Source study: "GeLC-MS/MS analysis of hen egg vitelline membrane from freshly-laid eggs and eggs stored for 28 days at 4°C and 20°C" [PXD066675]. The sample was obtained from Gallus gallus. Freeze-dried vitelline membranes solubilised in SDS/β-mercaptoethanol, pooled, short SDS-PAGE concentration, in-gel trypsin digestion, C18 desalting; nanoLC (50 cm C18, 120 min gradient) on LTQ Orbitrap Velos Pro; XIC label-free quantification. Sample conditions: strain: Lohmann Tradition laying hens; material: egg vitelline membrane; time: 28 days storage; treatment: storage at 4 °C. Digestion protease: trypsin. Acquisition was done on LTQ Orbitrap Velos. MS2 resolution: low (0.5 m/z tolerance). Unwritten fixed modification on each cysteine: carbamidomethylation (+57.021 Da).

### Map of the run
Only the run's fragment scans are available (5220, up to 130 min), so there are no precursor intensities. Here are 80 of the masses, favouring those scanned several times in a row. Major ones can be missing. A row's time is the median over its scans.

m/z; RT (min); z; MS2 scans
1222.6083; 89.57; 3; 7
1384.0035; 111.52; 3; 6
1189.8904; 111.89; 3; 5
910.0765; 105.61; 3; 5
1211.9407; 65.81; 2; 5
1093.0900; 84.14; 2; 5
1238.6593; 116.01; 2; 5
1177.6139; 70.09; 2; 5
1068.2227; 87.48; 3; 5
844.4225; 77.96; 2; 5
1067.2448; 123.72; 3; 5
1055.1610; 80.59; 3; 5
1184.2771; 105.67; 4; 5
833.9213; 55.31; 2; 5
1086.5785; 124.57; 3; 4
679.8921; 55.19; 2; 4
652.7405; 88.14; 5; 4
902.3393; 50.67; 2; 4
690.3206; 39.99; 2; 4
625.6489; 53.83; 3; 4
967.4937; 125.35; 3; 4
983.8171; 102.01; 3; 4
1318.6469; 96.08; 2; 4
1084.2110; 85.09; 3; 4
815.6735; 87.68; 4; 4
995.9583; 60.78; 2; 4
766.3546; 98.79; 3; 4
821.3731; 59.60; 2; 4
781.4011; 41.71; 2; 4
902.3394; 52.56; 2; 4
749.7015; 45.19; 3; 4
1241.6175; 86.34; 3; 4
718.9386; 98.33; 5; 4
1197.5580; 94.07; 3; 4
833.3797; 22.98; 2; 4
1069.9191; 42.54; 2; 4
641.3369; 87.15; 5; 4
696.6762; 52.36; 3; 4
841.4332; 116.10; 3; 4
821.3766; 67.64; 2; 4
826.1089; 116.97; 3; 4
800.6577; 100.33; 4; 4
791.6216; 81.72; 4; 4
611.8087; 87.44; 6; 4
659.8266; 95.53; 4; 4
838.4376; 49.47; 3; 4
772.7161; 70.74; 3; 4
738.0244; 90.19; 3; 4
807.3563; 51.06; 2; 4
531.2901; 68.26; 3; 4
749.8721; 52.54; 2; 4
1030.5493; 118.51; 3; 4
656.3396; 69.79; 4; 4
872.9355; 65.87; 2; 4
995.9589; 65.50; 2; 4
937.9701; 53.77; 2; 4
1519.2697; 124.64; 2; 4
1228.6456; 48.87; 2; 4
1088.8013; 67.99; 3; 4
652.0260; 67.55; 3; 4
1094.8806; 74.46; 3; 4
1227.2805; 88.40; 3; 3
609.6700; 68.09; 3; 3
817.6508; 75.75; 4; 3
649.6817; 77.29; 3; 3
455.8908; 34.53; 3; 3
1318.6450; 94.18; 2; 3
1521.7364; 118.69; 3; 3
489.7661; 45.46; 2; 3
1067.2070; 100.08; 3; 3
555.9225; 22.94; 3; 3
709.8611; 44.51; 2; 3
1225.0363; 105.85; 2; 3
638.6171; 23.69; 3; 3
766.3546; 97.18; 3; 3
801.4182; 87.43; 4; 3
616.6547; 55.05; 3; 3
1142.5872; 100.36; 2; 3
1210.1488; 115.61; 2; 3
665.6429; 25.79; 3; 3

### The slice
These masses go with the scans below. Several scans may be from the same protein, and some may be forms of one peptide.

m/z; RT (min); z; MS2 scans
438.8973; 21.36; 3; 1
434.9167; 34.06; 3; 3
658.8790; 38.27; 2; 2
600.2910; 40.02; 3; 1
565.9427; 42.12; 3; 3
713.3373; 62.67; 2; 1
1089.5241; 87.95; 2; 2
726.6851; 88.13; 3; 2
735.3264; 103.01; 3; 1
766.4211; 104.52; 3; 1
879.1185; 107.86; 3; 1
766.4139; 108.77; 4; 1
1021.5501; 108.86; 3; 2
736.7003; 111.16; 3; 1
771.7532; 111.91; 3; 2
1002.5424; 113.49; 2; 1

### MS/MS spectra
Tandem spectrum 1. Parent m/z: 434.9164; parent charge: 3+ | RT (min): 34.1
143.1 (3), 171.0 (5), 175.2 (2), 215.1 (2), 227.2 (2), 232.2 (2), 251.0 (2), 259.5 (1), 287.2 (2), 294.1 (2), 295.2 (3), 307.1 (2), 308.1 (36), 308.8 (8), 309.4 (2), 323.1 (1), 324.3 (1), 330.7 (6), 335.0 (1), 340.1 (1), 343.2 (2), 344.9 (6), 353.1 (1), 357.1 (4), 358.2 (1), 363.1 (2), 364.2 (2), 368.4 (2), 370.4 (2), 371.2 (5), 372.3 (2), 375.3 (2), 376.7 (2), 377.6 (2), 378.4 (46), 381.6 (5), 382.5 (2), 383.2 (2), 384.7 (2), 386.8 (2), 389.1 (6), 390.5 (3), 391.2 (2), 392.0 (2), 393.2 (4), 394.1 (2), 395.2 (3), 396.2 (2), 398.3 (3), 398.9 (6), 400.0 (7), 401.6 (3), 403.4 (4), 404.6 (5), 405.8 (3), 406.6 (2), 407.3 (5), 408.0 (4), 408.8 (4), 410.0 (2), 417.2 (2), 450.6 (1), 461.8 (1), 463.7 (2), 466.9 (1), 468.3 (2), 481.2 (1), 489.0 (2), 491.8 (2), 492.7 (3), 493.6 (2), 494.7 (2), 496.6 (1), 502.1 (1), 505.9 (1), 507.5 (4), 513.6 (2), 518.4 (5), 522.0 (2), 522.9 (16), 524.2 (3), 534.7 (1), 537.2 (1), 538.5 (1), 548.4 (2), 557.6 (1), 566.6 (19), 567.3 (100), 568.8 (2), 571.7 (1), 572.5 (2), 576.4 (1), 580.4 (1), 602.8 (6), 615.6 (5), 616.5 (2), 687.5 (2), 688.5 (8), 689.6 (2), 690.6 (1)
Labelled peaks: {"308.1": "y5++ or y8+++", "378.4": "y10+++", "567.3": "y10++", "615.6": "y5", "616.5": "y5 isotope", "688.5": "b7", "689.6": "b7 isotope"}
Proposed peptides:
1. VAPLHAVPM[+15.9949]PVR, probability 0.99

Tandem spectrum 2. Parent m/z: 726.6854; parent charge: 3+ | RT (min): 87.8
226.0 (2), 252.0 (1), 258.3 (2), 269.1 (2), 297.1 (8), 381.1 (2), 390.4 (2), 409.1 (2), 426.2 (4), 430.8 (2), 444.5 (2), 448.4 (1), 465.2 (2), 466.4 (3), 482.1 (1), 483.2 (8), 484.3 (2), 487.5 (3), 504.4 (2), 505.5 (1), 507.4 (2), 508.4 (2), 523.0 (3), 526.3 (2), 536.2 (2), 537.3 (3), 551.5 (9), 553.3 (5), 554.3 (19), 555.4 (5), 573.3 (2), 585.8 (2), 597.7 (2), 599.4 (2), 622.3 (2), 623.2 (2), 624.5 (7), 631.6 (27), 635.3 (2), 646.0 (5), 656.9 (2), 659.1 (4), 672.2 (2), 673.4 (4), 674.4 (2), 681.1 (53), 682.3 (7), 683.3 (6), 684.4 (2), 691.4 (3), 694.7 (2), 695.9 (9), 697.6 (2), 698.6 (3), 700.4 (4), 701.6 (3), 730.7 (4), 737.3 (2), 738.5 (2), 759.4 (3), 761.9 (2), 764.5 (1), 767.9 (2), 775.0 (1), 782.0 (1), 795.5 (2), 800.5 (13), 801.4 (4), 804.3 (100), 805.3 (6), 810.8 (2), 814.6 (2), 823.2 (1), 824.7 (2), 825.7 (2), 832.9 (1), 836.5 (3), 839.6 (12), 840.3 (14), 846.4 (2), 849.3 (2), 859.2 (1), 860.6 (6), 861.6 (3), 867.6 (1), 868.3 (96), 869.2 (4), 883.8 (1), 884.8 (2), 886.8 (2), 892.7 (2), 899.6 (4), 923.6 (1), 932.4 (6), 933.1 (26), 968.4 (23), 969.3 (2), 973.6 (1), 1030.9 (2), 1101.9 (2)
Labelled peaks: {"390.4": "y3", "551.5": "y10++", "553.3": "y4", "554.3": "b6-H2O or y15-H2O+++", "624.5": "y5", "631.6": "y11++", "681.1": "y12++", "730.7": "y13++", "800.5": "b8-H2O", "804.3": "y14++", "839.6": "y15++", "860.6": "y7", "861.6": "y7 isotope", "868.3": "y16++", "899.6": "b9-H2O", "968.4": "y18++"}
Proposed peptides:
1. ENAEGAFVVCGALHVAYNTR, probability 0.99

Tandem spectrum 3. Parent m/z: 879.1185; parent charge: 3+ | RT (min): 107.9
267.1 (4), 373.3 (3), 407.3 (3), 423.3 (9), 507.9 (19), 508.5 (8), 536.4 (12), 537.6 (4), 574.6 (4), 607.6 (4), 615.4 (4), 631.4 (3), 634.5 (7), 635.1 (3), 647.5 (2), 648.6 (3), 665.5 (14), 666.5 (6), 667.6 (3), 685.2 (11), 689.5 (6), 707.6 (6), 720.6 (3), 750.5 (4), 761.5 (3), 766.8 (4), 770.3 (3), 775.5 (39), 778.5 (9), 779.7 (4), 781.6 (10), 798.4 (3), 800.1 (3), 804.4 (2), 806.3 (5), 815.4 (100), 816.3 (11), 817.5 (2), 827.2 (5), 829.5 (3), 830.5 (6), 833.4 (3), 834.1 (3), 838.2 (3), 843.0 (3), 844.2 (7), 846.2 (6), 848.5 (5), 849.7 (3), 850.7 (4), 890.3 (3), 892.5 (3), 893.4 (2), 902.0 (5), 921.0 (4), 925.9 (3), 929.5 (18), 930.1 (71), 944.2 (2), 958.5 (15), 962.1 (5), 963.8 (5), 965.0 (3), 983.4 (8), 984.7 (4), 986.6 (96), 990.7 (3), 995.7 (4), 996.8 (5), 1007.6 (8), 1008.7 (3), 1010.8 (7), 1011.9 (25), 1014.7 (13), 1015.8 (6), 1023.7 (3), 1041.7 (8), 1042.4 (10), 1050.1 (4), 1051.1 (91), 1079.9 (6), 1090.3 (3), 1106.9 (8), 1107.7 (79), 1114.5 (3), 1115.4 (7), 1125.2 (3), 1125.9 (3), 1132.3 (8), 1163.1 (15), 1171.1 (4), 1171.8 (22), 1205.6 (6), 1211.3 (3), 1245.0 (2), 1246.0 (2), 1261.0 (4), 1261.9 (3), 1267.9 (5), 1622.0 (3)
Labelled peaks: {"423.3": "b3", "507.9": "y9++", "536.4": "b4", "537.6": "b4 isotope", "574.6": "y5", "665.5": "b5", "666.5": "b5 isotope", "685.2": "y13++ or b11++", "689.5": "y6", "775.5": "y21-H2O+++ or y21-NH3+++", "778.5": "b6", "779.7": "b6 isotope", "781.6": "y21+++", "815.4": "y15++", "892.5": "b7", "929.5": "y17++", "1007.6": "b8", "1008.7": "b8 isotope", "1014.7": "y9", "1015.8": "y9 isotope", "1041.7": "y19-H2O++", "1267.9": "y12", "1622.0": "b14"}
Proposed peptides:
1. FFQLEINDPYTGPVPLDDKLASR, probability 0.99

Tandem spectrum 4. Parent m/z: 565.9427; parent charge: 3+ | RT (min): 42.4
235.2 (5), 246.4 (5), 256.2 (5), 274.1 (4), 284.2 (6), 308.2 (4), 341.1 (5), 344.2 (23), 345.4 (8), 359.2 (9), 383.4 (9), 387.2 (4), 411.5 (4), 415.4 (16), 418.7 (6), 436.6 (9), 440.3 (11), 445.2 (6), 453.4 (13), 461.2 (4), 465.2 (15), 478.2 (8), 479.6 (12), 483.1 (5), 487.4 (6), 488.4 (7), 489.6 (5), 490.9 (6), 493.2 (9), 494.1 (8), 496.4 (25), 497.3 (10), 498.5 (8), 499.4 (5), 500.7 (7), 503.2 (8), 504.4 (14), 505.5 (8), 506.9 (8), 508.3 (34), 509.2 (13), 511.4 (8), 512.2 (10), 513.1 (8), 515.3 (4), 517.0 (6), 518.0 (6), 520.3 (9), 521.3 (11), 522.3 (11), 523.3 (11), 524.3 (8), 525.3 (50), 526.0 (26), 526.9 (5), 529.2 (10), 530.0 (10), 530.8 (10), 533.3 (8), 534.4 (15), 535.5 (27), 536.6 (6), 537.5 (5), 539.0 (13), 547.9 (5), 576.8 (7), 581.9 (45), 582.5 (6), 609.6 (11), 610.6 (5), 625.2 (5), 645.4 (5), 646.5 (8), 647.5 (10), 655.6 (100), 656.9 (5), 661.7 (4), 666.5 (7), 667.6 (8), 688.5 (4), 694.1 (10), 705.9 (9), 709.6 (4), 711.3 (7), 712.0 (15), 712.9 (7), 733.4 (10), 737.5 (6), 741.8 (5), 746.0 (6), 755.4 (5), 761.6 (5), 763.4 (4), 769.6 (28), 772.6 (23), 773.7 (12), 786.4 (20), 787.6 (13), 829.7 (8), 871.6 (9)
Labelled peaks: {"274.1": "b3", "445.2": "y3", "453.4": "y7++", "525.3": "y9++", "534.4": "b10++ or b5", "581.9": "y10++", "655.6": "y11++", "712.0": "y12++", "769.6": "y13++"}
Proposed peptides:
1. ASDLFLGSM[+15.9949]EPSRNR, probability 0.50
2. ASDLFLGSMEP[+15.9949]SRNR, probability 0.20

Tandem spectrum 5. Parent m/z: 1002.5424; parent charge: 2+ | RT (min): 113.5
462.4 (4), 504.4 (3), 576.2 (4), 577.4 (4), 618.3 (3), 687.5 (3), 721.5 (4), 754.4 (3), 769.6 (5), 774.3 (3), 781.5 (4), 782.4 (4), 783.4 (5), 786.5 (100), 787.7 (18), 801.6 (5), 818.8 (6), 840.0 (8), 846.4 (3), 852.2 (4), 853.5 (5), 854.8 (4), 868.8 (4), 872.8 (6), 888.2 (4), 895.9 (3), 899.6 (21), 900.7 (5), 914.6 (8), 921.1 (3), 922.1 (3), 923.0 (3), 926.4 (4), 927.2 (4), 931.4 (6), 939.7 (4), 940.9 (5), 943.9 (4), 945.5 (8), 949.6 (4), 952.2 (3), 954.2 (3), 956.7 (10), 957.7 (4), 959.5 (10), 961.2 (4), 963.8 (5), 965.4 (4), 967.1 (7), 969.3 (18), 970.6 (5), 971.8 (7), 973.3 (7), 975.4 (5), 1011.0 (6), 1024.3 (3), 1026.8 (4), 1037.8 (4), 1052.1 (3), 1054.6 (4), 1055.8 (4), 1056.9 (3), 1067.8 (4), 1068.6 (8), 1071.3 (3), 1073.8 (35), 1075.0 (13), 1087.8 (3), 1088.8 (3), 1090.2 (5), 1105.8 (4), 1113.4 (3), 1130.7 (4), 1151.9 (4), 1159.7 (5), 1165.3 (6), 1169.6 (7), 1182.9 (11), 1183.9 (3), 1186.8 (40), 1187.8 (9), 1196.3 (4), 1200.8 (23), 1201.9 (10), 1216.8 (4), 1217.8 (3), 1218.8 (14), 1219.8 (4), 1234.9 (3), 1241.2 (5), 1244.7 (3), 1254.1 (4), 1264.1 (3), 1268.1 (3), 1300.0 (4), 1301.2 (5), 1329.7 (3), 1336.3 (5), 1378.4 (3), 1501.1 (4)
Labelled peaks: {"462.4": "y4", "504.4": "b4", "618.3": "b5", "687.5": "b6-H2O", "786.5": "y7", "787.7": "y7 isotope", "801.6": "b7-NH3", "899.6": "y8", "900.7": "y8 isotope", "914.6": "b8-NH3", "1073.8": "y10", "1075.0": "y10 isotope", "1105.8": "b10", "1186.8": "y11", "1187.8": "y11 isotope", "1200.8": "b11-H2O", "1201.9": "b11-H2O isotope", "1218.8": "b11", "1219.8": "b11 isotope", "1300.0": "y12", "1501.1": "y14"}
Proposed peptides:
1. LFQDNSILSSLPLNSLSR, probability 0.99

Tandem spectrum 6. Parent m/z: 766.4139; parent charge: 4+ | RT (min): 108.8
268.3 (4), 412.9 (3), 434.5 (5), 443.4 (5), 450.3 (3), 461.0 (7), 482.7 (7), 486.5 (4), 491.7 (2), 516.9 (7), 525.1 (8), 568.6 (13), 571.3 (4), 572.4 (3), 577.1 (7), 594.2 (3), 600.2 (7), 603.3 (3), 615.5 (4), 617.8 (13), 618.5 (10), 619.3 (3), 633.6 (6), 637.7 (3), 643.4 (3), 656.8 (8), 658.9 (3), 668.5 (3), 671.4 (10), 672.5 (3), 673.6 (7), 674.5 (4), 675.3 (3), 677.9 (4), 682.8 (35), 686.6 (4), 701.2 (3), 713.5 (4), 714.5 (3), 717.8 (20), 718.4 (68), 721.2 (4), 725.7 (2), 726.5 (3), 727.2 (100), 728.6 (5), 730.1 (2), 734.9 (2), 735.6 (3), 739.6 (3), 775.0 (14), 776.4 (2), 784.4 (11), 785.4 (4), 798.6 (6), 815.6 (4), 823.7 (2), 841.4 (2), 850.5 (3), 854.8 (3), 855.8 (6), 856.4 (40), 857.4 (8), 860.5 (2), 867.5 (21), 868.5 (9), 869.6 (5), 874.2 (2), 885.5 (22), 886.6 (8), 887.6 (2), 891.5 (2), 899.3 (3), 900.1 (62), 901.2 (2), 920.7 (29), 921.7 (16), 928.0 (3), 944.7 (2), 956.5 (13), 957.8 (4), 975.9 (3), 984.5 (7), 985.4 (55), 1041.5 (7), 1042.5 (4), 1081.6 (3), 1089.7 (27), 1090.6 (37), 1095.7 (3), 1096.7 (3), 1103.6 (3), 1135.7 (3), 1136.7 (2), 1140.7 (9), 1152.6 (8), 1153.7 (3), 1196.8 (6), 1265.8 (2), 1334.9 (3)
Labelled peaks: {"486.5": "y4", "525.1": "y9++", "568.6": "y10++", "615.5": "y5", "617.8": "y11++", "656.8": "y18+++", "671.4": "b7", "672.5": "b7 isotope", "682.8": "y12++", "686.6": "y6", "727.2": "y20+++", "784.4": "b8", "785.4": "b8 isotope", "856.4": "y15++", "867.5": "b9-H2O", "868.5": "b9-H2O isotope", "885.5": "b9", "886.6": "b9 isotope", "920.7": "y8", "921.7": "y8 isotope", "956.5": "y17++", "1089.7": "y20++", "1095.7": "b11", "1096.7": "b11 isotope", "1135.7": "y10", "1136.7": "y10 isotope", "1152.6": "b12", "1153.7": "b12 isotope", "1196.8": "y22++", "1265.8": "b13"}
Proposed peptides:
1. APDCGGILTPLGLSYLAEVSKPHAEVVLR, probability 0.99

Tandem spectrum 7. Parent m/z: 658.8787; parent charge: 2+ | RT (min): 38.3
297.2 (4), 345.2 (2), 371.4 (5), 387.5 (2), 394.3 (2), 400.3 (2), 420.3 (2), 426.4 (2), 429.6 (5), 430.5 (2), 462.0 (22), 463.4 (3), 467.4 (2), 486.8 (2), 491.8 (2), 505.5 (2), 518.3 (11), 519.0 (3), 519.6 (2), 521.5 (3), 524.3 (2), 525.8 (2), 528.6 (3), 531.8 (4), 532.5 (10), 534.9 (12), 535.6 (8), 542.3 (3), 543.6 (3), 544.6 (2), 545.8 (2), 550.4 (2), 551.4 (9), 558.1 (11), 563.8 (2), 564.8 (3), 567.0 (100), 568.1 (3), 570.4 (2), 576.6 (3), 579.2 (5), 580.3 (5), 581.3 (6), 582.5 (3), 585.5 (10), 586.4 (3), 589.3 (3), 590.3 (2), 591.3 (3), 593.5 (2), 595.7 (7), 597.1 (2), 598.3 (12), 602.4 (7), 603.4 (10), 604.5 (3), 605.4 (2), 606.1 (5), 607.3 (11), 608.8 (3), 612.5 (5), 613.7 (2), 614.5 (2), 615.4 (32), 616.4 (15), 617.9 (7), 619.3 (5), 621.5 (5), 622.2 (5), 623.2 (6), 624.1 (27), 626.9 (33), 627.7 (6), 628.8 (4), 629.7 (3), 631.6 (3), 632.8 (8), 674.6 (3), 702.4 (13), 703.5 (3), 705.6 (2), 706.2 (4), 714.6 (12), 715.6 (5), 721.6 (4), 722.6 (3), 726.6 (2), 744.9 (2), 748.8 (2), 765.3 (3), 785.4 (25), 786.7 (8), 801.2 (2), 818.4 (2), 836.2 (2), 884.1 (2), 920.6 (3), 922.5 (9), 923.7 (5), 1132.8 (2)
Labelled peaks: {"371.4": "y3", "462.0": "y8++", "518.3": "y4", "532.5": "b5", "567.0": "y10++", "585.5": "b6-H2O", "586.4": "b6-H2O isotope", "598.3": "y5-NH3", "603.4": "b6", "604.5": "b6 isotope", "615.4": "y5", "616.4": "y5 isotope", "702.4": "b7", "703.5": "b7 isotope", "714.6": "y6", "715.6": "y6 isotope", "785.4": "y7", "922.5": "y8"}
Proposed peptides:
1. IAPLHAVPM[+15.9949]PVR, probability 0.99

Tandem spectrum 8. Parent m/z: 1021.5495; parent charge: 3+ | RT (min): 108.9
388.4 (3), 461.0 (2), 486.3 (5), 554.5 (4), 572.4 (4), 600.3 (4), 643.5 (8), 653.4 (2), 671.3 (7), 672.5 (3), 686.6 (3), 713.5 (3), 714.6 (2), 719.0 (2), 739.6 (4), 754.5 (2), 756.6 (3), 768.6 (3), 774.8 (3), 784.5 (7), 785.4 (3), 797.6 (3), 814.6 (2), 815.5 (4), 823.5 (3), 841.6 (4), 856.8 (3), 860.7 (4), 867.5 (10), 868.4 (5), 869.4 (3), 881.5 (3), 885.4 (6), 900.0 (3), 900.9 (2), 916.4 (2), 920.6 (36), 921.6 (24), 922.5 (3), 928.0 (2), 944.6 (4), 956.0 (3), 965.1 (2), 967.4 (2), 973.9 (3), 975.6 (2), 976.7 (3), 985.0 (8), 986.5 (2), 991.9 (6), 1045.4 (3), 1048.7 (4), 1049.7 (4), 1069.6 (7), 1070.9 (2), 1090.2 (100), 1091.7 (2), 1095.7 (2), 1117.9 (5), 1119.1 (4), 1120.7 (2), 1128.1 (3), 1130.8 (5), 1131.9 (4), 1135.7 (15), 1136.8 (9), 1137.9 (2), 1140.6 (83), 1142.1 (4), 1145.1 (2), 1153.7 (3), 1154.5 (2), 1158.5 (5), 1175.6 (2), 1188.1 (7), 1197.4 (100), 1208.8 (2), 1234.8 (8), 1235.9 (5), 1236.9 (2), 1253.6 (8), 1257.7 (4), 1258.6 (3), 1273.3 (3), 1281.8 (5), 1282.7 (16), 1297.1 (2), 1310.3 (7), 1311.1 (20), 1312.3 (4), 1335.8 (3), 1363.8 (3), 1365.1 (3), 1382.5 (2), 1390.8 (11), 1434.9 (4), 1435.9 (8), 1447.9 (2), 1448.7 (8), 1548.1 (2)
The same neutral mass as scan 6, at another charge and at about the same time. The peaks in common include that scan's b7, b8, b9, b11, y6, y8 and y10.
Labelled peaks: {"671.3": "b7", "672.5": "b7 isotope", "686.6": "y6", "784.5": "b8", "785.4": "b8 isotope", "823.5": "y7", "867.5": "b9-H2O", "868.4": "b9-H2O isotope", "885.4": "b9", "920.6": "y8", "921.6": "y8 isotope", "1048.7": "y9", "1095.7": "b11", "1135.7": "y10", "1136.8": "y10 isotope", "1140.6": "y21++", "1234.8": "y11", "1235.9": "y11 isotope", "1253.6": "y23++", "1281.8": "y24++", "1310.3": "y25++", "1363.8": "y12", "1434.9": "y13", "1447.9": "y27++"}
Proposed peptides:
1. APDCGGILTPLGLSYLAEVSKPHAEVVLR, probability 0.99

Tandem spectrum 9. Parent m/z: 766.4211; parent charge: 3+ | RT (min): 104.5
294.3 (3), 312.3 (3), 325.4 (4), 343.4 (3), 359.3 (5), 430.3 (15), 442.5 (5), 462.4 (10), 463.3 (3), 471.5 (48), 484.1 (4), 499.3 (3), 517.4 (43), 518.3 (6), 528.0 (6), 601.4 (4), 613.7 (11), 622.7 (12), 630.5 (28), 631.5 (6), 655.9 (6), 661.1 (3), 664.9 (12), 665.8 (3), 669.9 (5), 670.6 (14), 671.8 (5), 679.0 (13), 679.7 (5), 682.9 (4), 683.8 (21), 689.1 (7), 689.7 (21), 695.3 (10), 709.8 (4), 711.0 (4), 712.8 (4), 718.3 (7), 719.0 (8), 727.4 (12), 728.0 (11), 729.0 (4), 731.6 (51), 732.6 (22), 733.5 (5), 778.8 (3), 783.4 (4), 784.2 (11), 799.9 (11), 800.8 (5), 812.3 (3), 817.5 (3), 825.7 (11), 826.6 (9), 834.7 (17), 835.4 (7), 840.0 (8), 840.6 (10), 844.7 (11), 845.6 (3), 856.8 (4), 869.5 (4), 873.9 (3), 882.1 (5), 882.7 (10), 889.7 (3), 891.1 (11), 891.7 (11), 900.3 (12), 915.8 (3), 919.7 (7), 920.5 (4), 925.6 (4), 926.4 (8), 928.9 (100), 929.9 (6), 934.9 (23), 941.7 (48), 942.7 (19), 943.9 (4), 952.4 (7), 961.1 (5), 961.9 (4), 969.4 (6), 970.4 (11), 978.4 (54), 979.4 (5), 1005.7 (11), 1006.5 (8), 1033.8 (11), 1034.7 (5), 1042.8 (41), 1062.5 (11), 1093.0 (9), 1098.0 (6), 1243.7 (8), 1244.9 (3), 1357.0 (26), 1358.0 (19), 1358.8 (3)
Labelled peaks: {"343.4": "b3", "359.3": "y3", "430.3": "y4", "442.5": "b4", "471.5": "y9++", "499.3": "b5", "517.4": "y5", "518.3": "y5 isotope", "622.7": "b11++", "630.5": "y6", "631.5": "y6 isotope", "679.0": "b12++", "695.3": "y19+++", "727.4": "b13++", "731.6": "y7", "732.6": "y7 isotope", "784.2": "b14++", "799.9": "y14++", "825.7": "b15-H2O++", "834.7": "b15++", "844.7": "y8", "845.6": "y8 isotope", "856.8": "y15++", "891.1": "b16++ or y16-H2O++", "900.3": "y16++", "928.9": "y17++", "934.9": "b17++", "941.7": "y9", "942.7": "y9 isotope", "970.4": "b18++", "978.4": "y18++", "1005.7": "b19++", "1062.5": "b20++", "1093.0": "y20++", "1243.7": "b11", "1244.9": "b11 isotope"}
Proposed peptides:
1. ITQVGSLYHEDLPITLSAALR, probability 0.99

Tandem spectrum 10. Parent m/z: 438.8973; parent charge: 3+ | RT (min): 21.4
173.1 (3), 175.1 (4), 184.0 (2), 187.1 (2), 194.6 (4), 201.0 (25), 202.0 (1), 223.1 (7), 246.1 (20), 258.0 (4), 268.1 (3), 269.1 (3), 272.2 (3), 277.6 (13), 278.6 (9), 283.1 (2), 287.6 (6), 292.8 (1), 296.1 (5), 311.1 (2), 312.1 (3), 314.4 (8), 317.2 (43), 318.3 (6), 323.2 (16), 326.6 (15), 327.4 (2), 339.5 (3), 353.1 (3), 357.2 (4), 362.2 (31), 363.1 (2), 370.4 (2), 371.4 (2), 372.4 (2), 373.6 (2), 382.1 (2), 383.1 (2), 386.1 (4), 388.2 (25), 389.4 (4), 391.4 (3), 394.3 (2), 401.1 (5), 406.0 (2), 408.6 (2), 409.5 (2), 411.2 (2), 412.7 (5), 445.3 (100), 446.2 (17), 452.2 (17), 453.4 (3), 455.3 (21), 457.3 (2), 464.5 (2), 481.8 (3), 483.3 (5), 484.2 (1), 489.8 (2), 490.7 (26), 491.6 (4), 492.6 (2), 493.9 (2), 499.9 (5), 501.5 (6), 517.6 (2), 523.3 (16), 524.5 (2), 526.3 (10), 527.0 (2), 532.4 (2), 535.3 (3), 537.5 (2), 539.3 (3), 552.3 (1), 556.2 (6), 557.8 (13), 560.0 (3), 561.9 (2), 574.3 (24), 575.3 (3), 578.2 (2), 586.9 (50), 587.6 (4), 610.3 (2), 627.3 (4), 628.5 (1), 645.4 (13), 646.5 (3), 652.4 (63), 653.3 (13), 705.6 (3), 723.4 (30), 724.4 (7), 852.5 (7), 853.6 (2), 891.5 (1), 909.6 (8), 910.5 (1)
Labelled peaks: {"173.1": "a2", "175.1": "y1", "201.0": "b2", "246.1": "y2", "287.6": "y6++", "317.2": "y3", "323.2": "y7++", "326.6": "b6-H2O++", "362.2": "b7-H2O++", "388.2": "y4", "445.3": "y5", "446.2": "y5 isotope", "452.2": "b4-H2O", "453.4": "b4-H2O isotope", "455.3": "b9-H2O++", "490.7": "b10-H2O++", "523.3": "b5-H2O", "526.3": "b11-H2O++", "535.3": "b11++", "557.8": "y11++", "574.3": "y6", "575.3": "y6 isotope", "645.4": "y7", "646.5": "y7 isotope", "723.4": "b7-H2O", "724.4": "b7-H2O isotope"}
Proposed peptides:
1. EALRAEAEGAAAR, probability 0.99

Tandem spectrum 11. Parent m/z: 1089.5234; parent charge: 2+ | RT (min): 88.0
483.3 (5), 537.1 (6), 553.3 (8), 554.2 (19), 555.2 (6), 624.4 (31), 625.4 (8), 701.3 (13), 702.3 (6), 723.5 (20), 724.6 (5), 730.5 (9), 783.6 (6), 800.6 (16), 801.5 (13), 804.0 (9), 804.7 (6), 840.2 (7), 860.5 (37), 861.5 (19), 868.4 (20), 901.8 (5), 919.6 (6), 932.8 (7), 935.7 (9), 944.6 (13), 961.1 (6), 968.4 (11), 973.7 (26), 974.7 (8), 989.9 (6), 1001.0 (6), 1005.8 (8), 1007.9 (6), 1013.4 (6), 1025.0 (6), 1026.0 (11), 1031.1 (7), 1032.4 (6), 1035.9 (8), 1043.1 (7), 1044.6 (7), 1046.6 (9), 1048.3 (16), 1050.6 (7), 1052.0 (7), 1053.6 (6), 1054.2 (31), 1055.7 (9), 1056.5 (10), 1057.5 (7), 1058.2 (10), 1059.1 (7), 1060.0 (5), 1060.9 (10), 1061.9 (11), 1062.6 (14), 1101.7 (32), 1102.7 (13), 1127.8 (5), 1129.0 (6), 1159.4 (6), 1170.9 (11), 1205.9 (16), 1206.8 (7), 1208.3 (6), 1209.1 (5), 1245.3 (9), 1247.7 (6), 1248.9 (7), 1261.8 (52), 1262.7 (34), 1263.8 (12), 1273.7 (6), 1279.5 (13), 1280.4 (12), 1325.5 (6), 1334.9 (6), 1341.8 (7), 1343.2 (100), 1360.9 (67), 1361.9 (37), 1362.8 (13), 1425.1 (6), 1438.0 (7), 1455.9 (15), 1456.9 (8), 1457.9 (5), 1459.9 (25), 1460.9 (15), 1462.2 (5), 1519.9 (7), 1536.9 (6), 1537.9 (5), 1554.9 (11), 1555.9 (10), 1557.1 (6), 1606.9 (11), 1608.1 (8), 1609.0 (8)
Same neutral mass as scan 2, in a different charge state and at about the same time. Shared peaks include scan 2's y4, y5, y7, y13++, y14++, y16++ and y18++.
Labelled peaks: {"483.3": "b5-H2O", "553.3": "y4", "624.4": "y5", "625.4": "y5 isotope", "723.5": "y6", "724.6": "y6 isotope", "730.5": "y13++", "800.6": "b8-H2O", "804.0": "y14++", "860.5": "y7", "861.5": "y7 isotope", "868.4": "y16++", "968.4": "y18++", "973.7": "y8", "974.7": "y8 isotope", "1044.6": "y9", "1101.7": "y10", "1102.7": "y10 isotope", "1261.8": "y11", "1262.7": "y11 isotope", "1360.9": "y12", "1361.9": "y12 isotope", "1455.9": "b14", "1456.9": "b14 isotope", "1459.9": "y13", "1460.9": "y13 isotope", "1536.9": "b15-H2O", "1554.9": "b15", "1555.9": "b15 isotope", "1606.9": "y14", "1608.1": "y14 isotope"}
Proposed peptides:
1. ENAEGAFVVCGALHVAYNTR, probability 0.99

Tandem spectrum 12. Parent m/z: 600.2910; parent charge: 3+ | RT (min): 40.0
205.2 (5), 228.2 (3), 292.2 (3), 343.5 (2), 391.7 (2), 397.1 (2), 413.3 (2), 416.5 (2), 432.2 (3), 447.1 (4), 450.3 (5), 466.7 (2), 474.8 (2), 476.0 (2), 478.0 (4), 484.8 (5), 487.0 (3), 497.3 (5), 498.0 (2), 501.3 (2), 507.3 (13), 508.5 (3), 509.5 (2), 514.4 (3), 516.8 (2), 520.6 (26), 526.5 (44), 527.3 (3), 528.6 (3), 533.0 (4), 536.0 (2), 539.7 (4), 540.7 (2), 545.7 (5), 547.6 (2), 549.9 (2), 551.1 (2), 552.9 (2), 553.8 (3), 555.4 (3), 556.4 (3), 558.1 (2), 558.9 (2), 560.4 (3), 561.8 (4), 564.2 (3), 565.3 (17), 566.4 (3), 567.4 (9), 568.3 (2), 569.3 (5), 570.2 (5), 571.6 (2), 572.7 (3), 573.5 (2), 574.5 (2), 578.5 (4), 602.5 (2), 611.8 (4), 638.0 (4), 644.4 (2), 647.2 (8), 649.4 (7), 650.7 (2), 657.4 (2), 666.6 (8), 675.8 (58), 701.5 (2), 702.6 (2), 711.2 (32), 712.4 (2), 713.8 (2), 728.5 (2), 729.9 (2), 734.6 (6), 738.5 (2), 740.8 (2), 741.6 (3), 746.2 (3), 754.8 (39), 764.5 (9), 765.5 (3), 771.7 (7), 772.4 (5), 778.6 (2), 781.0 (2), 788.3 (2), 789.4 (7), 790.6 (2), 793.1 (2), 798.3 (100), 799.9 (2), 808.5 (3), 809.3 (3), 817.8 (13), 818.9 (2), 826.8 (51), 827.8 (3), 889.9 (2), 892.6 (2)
Labelled peaks: {"205.2": "b2", "292.2": "b3", "507.3": "y5 or b6", "647.2": "y12++ or b13++", "649.4": "y7", "675.8": "y13++ or b14++", "711.2": "y14++", "754.8": "y15++", "764.5": "y8", "765.5": "y8 isotope", "798.3": "y16++", "826.8": "y17++", "892.6": "y9"}
Proposed peptides:
1. FGSSAGLWTKDAAGSSEK, probability 0.99

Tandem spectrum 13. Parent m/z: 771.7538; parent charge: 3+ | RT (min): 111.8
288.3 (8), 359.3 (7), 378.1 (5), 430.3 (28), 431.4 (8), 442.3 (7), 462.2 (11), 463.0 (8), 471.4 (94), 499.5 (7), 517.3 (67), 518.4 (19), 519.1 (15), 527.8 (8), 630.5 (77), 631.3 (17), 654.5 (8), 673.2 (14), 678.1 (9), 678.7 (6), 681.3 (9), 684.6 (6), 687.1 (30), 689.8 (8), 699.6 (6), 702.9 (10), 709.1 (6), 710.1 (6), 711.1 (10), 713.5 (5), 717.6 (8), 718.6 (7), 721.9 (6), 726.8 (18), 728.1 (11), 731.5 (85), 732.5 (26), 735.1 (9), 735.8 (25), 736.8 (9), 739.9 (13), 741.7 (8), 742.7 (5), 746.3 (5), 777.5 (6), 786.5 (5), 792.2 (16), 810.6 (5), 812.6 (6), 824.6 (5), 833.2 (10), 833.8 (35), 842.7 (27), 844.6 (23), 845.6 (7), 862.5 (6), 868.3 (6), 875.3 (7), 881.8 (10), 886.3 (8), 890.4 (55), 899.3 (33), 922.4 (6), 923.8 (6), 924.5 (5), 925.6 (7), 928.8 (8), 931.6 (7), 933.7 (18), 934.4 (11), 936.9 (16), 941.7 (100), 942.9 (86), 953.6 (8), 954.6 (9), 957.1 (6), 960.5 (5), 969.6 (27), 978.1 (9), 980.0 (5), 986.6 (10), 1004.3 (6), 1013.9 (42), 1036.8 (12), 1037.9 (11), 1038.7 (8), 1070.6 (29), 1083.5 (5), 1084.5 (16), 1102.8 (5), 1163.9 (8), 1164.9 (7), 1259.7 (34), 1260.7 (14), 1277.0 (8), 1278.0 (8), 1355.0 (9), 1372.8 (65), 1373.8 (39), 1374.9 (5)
Relative to scan 9, this peptide measures about 16.00 Da heavier. The peaks in common include that scan's b4, y3, y4, y5, y6, y7, y8 and y9. Moved by the same mass, divided by the ion's charge: that scan's b11 to 1259.7, b12++ to 687.1, b13++ to 735.8, b14++ to 792.2, b15++ to 842.7.
Labelled peaks: {"288.3": "y2", "359.3": "y3", "430.3": "y4", "431.4": "y4 isotope", "442.3": "b4", "471.4": "y9++ or a5", "517.3": "y5", "518.4": "y5 isotope", "519.1": "y10-H2O++", "527.8": "y10++", "630.5": "y6", "631.3": "y6 isotope", "678.1": "b12-H2O++", "687.1": "b12++", "699.6": "b7", "713.5": "y7-H2O", "731.5": "y7", "732.5": "y7 isotope", "735.8": "b13++", "792.2": "b14++", "833.8": "b15-H2O++", "842.7": "b15++", "844.6": "y8", "845.6": "y8 isotope", "862.5": "b8", "899.3": "b16++", "933.7": "b17-H2O++", "936.9": "y17++", "941.7": "y9", "978.1": "b18++", "1013.9": "b19++", "1259.7": "b11", "1260.7": "b11 isotope", "1372.8": "b12", "1373.8": "b12 isotope"}
Proposed peptides:
1. ITQVGSLYH[+15.9949]EDLPITLSAALR, probability 0.70

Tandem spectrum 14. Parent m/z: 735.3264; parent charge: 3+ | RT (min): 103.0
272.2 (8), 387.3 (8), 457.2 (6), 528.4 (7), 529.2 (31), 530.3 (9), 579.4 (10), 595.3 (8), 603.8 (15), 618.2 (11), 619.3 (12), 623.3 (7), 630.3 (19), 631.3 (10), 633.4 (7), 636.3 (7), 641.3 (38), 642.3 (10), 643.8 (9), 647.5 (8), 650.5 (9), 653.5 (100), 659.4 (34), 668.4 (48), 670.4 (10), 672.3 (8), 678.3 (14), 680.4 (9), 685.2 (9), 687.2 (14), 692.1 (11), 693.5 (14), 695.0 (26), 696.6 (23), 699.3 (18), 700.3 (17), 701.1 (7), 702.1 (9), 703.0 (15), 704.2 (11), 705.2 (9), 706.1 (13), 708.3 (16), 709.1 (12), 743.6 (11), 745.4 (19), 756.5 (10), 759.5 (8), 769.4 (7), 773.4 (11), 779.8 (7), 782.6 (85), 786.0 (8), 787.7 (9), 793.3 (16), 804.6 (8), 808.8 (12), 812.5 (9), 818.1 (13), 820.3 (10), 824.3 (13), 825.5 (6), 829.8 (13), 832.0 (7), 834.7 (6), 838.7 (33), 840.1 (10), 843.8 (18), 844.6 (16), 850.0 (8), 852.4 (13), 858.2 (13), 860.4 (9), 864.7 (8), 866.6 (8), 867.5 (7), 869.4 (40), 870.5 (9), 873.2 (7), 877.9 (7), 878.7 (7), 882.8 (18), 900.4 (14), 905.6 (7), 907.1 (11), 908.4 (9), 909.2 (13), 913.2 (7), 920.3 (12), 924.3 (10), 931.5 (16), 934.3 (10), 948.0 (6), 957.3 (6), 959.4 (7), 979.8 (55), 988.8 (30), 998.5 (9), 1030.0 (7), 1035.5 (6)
Labelled peaks: {"272.2": "y2", "528.4": "b5", "529.2": "y4", "530.3": "y4 isotope", "603.8": "y9++", "623.3": "b6-H2O", "630.3": "y5", "631.3": "y5 isotope", "641.3": "b6", "642.3": "b6 isotope", "659.4": "y10-H2O++", "668.4": "y10++", "745.4": "y6", "782.6": "y12++", "838.7": "b14++ or y13++", "869.4": "b8", "870.5": "b8 isotope", "877.9": "b15-H2O++", "931.5": "y7", "998.5": "b9"}
Proposed peptides:
1. LDPDSLDIEQM[+15.9949]WDTPCPR, probability 0.99

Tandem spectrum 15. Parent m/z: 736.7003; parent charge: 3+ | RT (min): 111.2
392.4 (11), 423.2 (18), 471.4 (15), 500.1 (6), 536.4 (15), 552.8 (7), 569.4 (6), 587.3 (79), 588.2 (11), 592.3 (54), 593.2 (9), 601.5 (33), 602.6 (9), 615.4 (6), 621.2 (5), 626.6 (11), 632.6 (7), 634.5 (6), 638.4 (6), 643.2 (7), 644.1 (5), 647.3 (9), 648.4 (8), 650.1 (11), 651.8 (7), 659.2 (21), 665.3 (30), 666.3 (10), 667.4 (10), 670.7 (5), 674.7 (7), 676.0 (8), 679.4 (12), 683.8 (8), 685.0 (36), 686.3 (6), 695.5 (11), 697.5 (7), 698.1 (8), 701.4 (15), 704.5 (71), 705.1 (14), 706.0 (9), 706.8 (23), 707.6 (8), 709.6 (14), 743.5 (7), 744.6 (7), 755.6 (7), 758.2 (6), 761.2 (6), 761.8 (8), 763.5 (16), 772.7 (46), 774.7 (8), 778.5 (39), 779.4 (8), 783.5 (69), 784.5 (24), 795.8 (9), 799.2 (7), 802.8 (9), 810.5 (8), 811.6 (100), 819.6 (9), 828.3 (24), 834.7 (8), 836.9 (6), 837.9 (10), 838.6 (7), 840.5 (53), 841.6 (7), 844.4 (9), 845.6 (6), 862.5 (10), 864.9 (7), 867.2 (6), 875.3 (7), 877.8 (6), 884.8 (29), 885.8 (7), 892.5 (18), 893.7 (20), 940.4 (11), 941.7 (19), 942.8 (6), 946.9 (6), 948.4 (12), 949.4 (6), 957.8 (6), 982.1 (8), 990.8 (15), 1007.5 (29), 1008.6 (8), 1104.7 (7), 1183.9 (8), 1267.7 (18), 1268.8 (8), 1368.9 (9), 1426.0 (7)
Relative to scan 3, this peptide measures about 427.25 Da lighter. Shared peaks include scan 3's b3, b4, b5, b6, b7 and b8. Moved by the same mass, divided by the ion's charge: scan 3's y9 to 587.3 (y5 here), y12 to 840.5 (y8 here), y15++ to 601.5 (y11++ here).
Labelled peaks: {"392.4": "y7++", "423.2": "b3", "471.4": "y9++", "536.4": "b4", "569.4": "y5-H2O", "587.3": "y5", "588.2": "y5 isotope", "592.3": "y11-H2O++", "601.5": "y11++", "634.5": "b10++", "647.3": "b5-H2O", "659.2": "y12++", "665.3": "b5", "666.3": "b5 isotope", "685.0": "b11++", "686.3": "y6", "704.5": "b12-H2O++", "763.5": "y14-H2O++", "772.7": "y14++", "778.5": "b6", "779.4": "b6 isotope", "783.5": "y7", "784.5": "y7 isotope", "811.6": "b14++", "840.5": "y8", "841.6": "y8 isotope", "892.5": "b7", "893.7": "y16++", "941.7": "y9", "942.8": "y9 isotope", "957.8": "y17++", "1007.5": "b8", "1008.6": "b8 isotope", "1267.7": "b10", "1268.8": "b10 isotope"}
Proposed peptides:
1. FFQLEINDPYTGPVPLDDK, probability 0.99

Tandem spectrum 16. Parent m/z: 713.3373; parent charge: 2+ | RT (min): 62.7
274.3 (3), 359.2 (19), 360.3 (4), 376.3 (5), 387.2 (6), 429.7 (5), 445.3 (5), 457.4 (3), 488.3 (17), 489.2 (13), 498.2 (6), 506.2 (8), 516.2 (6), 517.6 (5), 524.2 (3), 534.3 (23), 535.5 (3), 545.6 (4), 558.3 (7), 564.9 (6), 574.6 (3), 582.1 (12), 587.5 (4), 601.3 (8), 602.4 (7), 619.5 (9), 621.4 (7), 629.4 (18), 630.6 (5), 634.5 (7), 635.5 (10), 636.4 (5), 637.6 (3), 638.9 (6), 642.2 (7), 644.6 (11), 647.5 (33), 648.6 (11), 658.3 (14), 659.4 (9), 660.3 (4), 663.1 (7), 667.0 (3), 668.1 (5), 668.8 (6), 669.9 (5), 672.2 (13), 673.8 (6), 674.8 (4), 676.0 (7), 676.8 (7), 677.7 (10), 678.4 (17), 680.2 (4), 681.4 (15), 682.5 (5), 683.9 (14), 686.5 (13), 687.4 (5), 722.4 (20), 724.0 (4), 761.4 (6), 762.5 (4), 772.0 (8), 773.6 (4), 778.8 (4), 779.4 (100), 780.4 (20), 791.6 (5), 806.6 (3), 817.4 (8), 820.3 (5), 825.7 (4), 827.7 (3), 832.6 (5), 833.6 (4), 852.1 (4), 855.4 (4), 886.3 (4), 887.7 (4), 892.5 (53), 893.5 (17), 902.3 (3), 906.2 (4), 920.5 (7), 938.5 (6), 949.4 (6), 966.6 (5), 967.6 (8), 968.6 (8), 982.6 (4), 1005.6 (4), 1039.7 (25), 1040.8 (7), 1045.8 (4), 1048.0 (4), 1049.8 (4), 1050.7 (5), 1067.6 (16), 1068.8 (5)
Labelled peaks: {"274.3": "b3", "359.2": "y3", "360.3": "y3 isotope", "488.3": "y4", "534.3": "b5", "629.4": "b6-H2O", "647.5": "b6", "648.6": "b6 isotope", "686.5": "b7-H2O", "687.4": "b7-H2O isotope", "722.4": "y6", "761.4": "y7-H2O", "779.4": "y7", "780.4": "y7 isotope", "892.5": "y8", "893.5": "y8 isotope", "920.5": "b9-H2O", "938.5": "b9", "1039.7": "y9", "1040.8": "y9 isotope", "1067.6": "b10", "1068.8": "b10 isotope"}
Proposed peptides:
1. ASDLFLGSM[+15.9949]EPSR, probability 0.99

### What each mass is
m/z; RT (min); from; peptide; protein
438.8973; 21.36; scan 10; EALRAEAEGAAAR; OLFML3
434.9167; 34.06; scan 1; VAPLHAVPM[+15.9949]PVR; a variant or close relative of OvoglobulinG2 type AA (I0J172)
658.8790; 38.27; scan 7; IAPLHAVPM[+15.9949]PVR; OvoglobulinG2 type AA (I0J172)
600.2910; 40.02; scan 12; FGSSAGLWTKDAAGSSEK; OLFML3
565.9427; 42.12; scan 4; ASDLFLGSM[+15.9949]EPSRNR (uncertain); OvoglobulinG2 type AA (I0J172), if the peptide is right
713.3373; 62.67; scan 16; ASDLFLGSM[+15.9949]EPSR; OvoglobulinG2 type AA (I0J172)
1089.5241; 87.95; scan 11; ENAEGAFVVCGALHVAYNTR; OLFML3
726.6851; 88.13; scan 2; ENAEGAFVVCGALHVAYNTR; OLFML3
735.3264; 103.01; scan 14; LDPDSLDIEQM[+15.9949]WDTPCPR; OLFML3
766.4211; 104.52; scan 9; ITQVGSLYHEDLPITLSAALR; OvoglobulinG2 type AA (I0J172)
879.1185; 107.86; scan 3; FFQLEINDPYTGPVPLDDKLASR; Long intergenic non-protein coding RNA 954 (A0A8V0XAA5)
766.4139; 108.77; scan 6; APDCGGILTPLGLSYLAEVSKPHAEVVLR; OvoglobulinG2 type AA (I0J172)
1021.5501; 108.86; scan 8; APDCGGILTPLGLSYLAEVSKPHAEVVLR; OvoglobulinG2 type AA (I0J172)
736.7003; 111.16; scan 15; FFQLEINDPYTGPVPLDDK; Long intergenic non-protein coding RNA 954 (A0A8V0XAA5)
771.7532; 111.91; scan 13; ITQVGSLYH[+15.9949]EDLPITLSAALR (uncertain); OvoglobulinG2 type AA (I0J172), if the peptide is right
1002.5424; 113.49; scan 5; LFQDNSILSSLPLNSLSR; ATP6AP2

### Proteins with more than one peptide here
- Scans 1, 6, 7, 8, 9 and 16: 5 peptides of OvoglobulinG2 type AA (G2, I0J172) or of its close relatives. Scans 4 and 13 may belong here too.
- Scans 2, 10, 11, 12 and 14: 4 peptides of Olfactomedin-like protein 3 (OLFML3, Q25C36). These scans cover residues 72-84, 149-166 and 288-325 of its 392 residues.
- Scans 3 and 15: 2 peptides of Long intergenic non-protein coding RNA 954 (LINC00954, A0A8V0XAA5). These scans cover residues 51-73 of its 911 residues.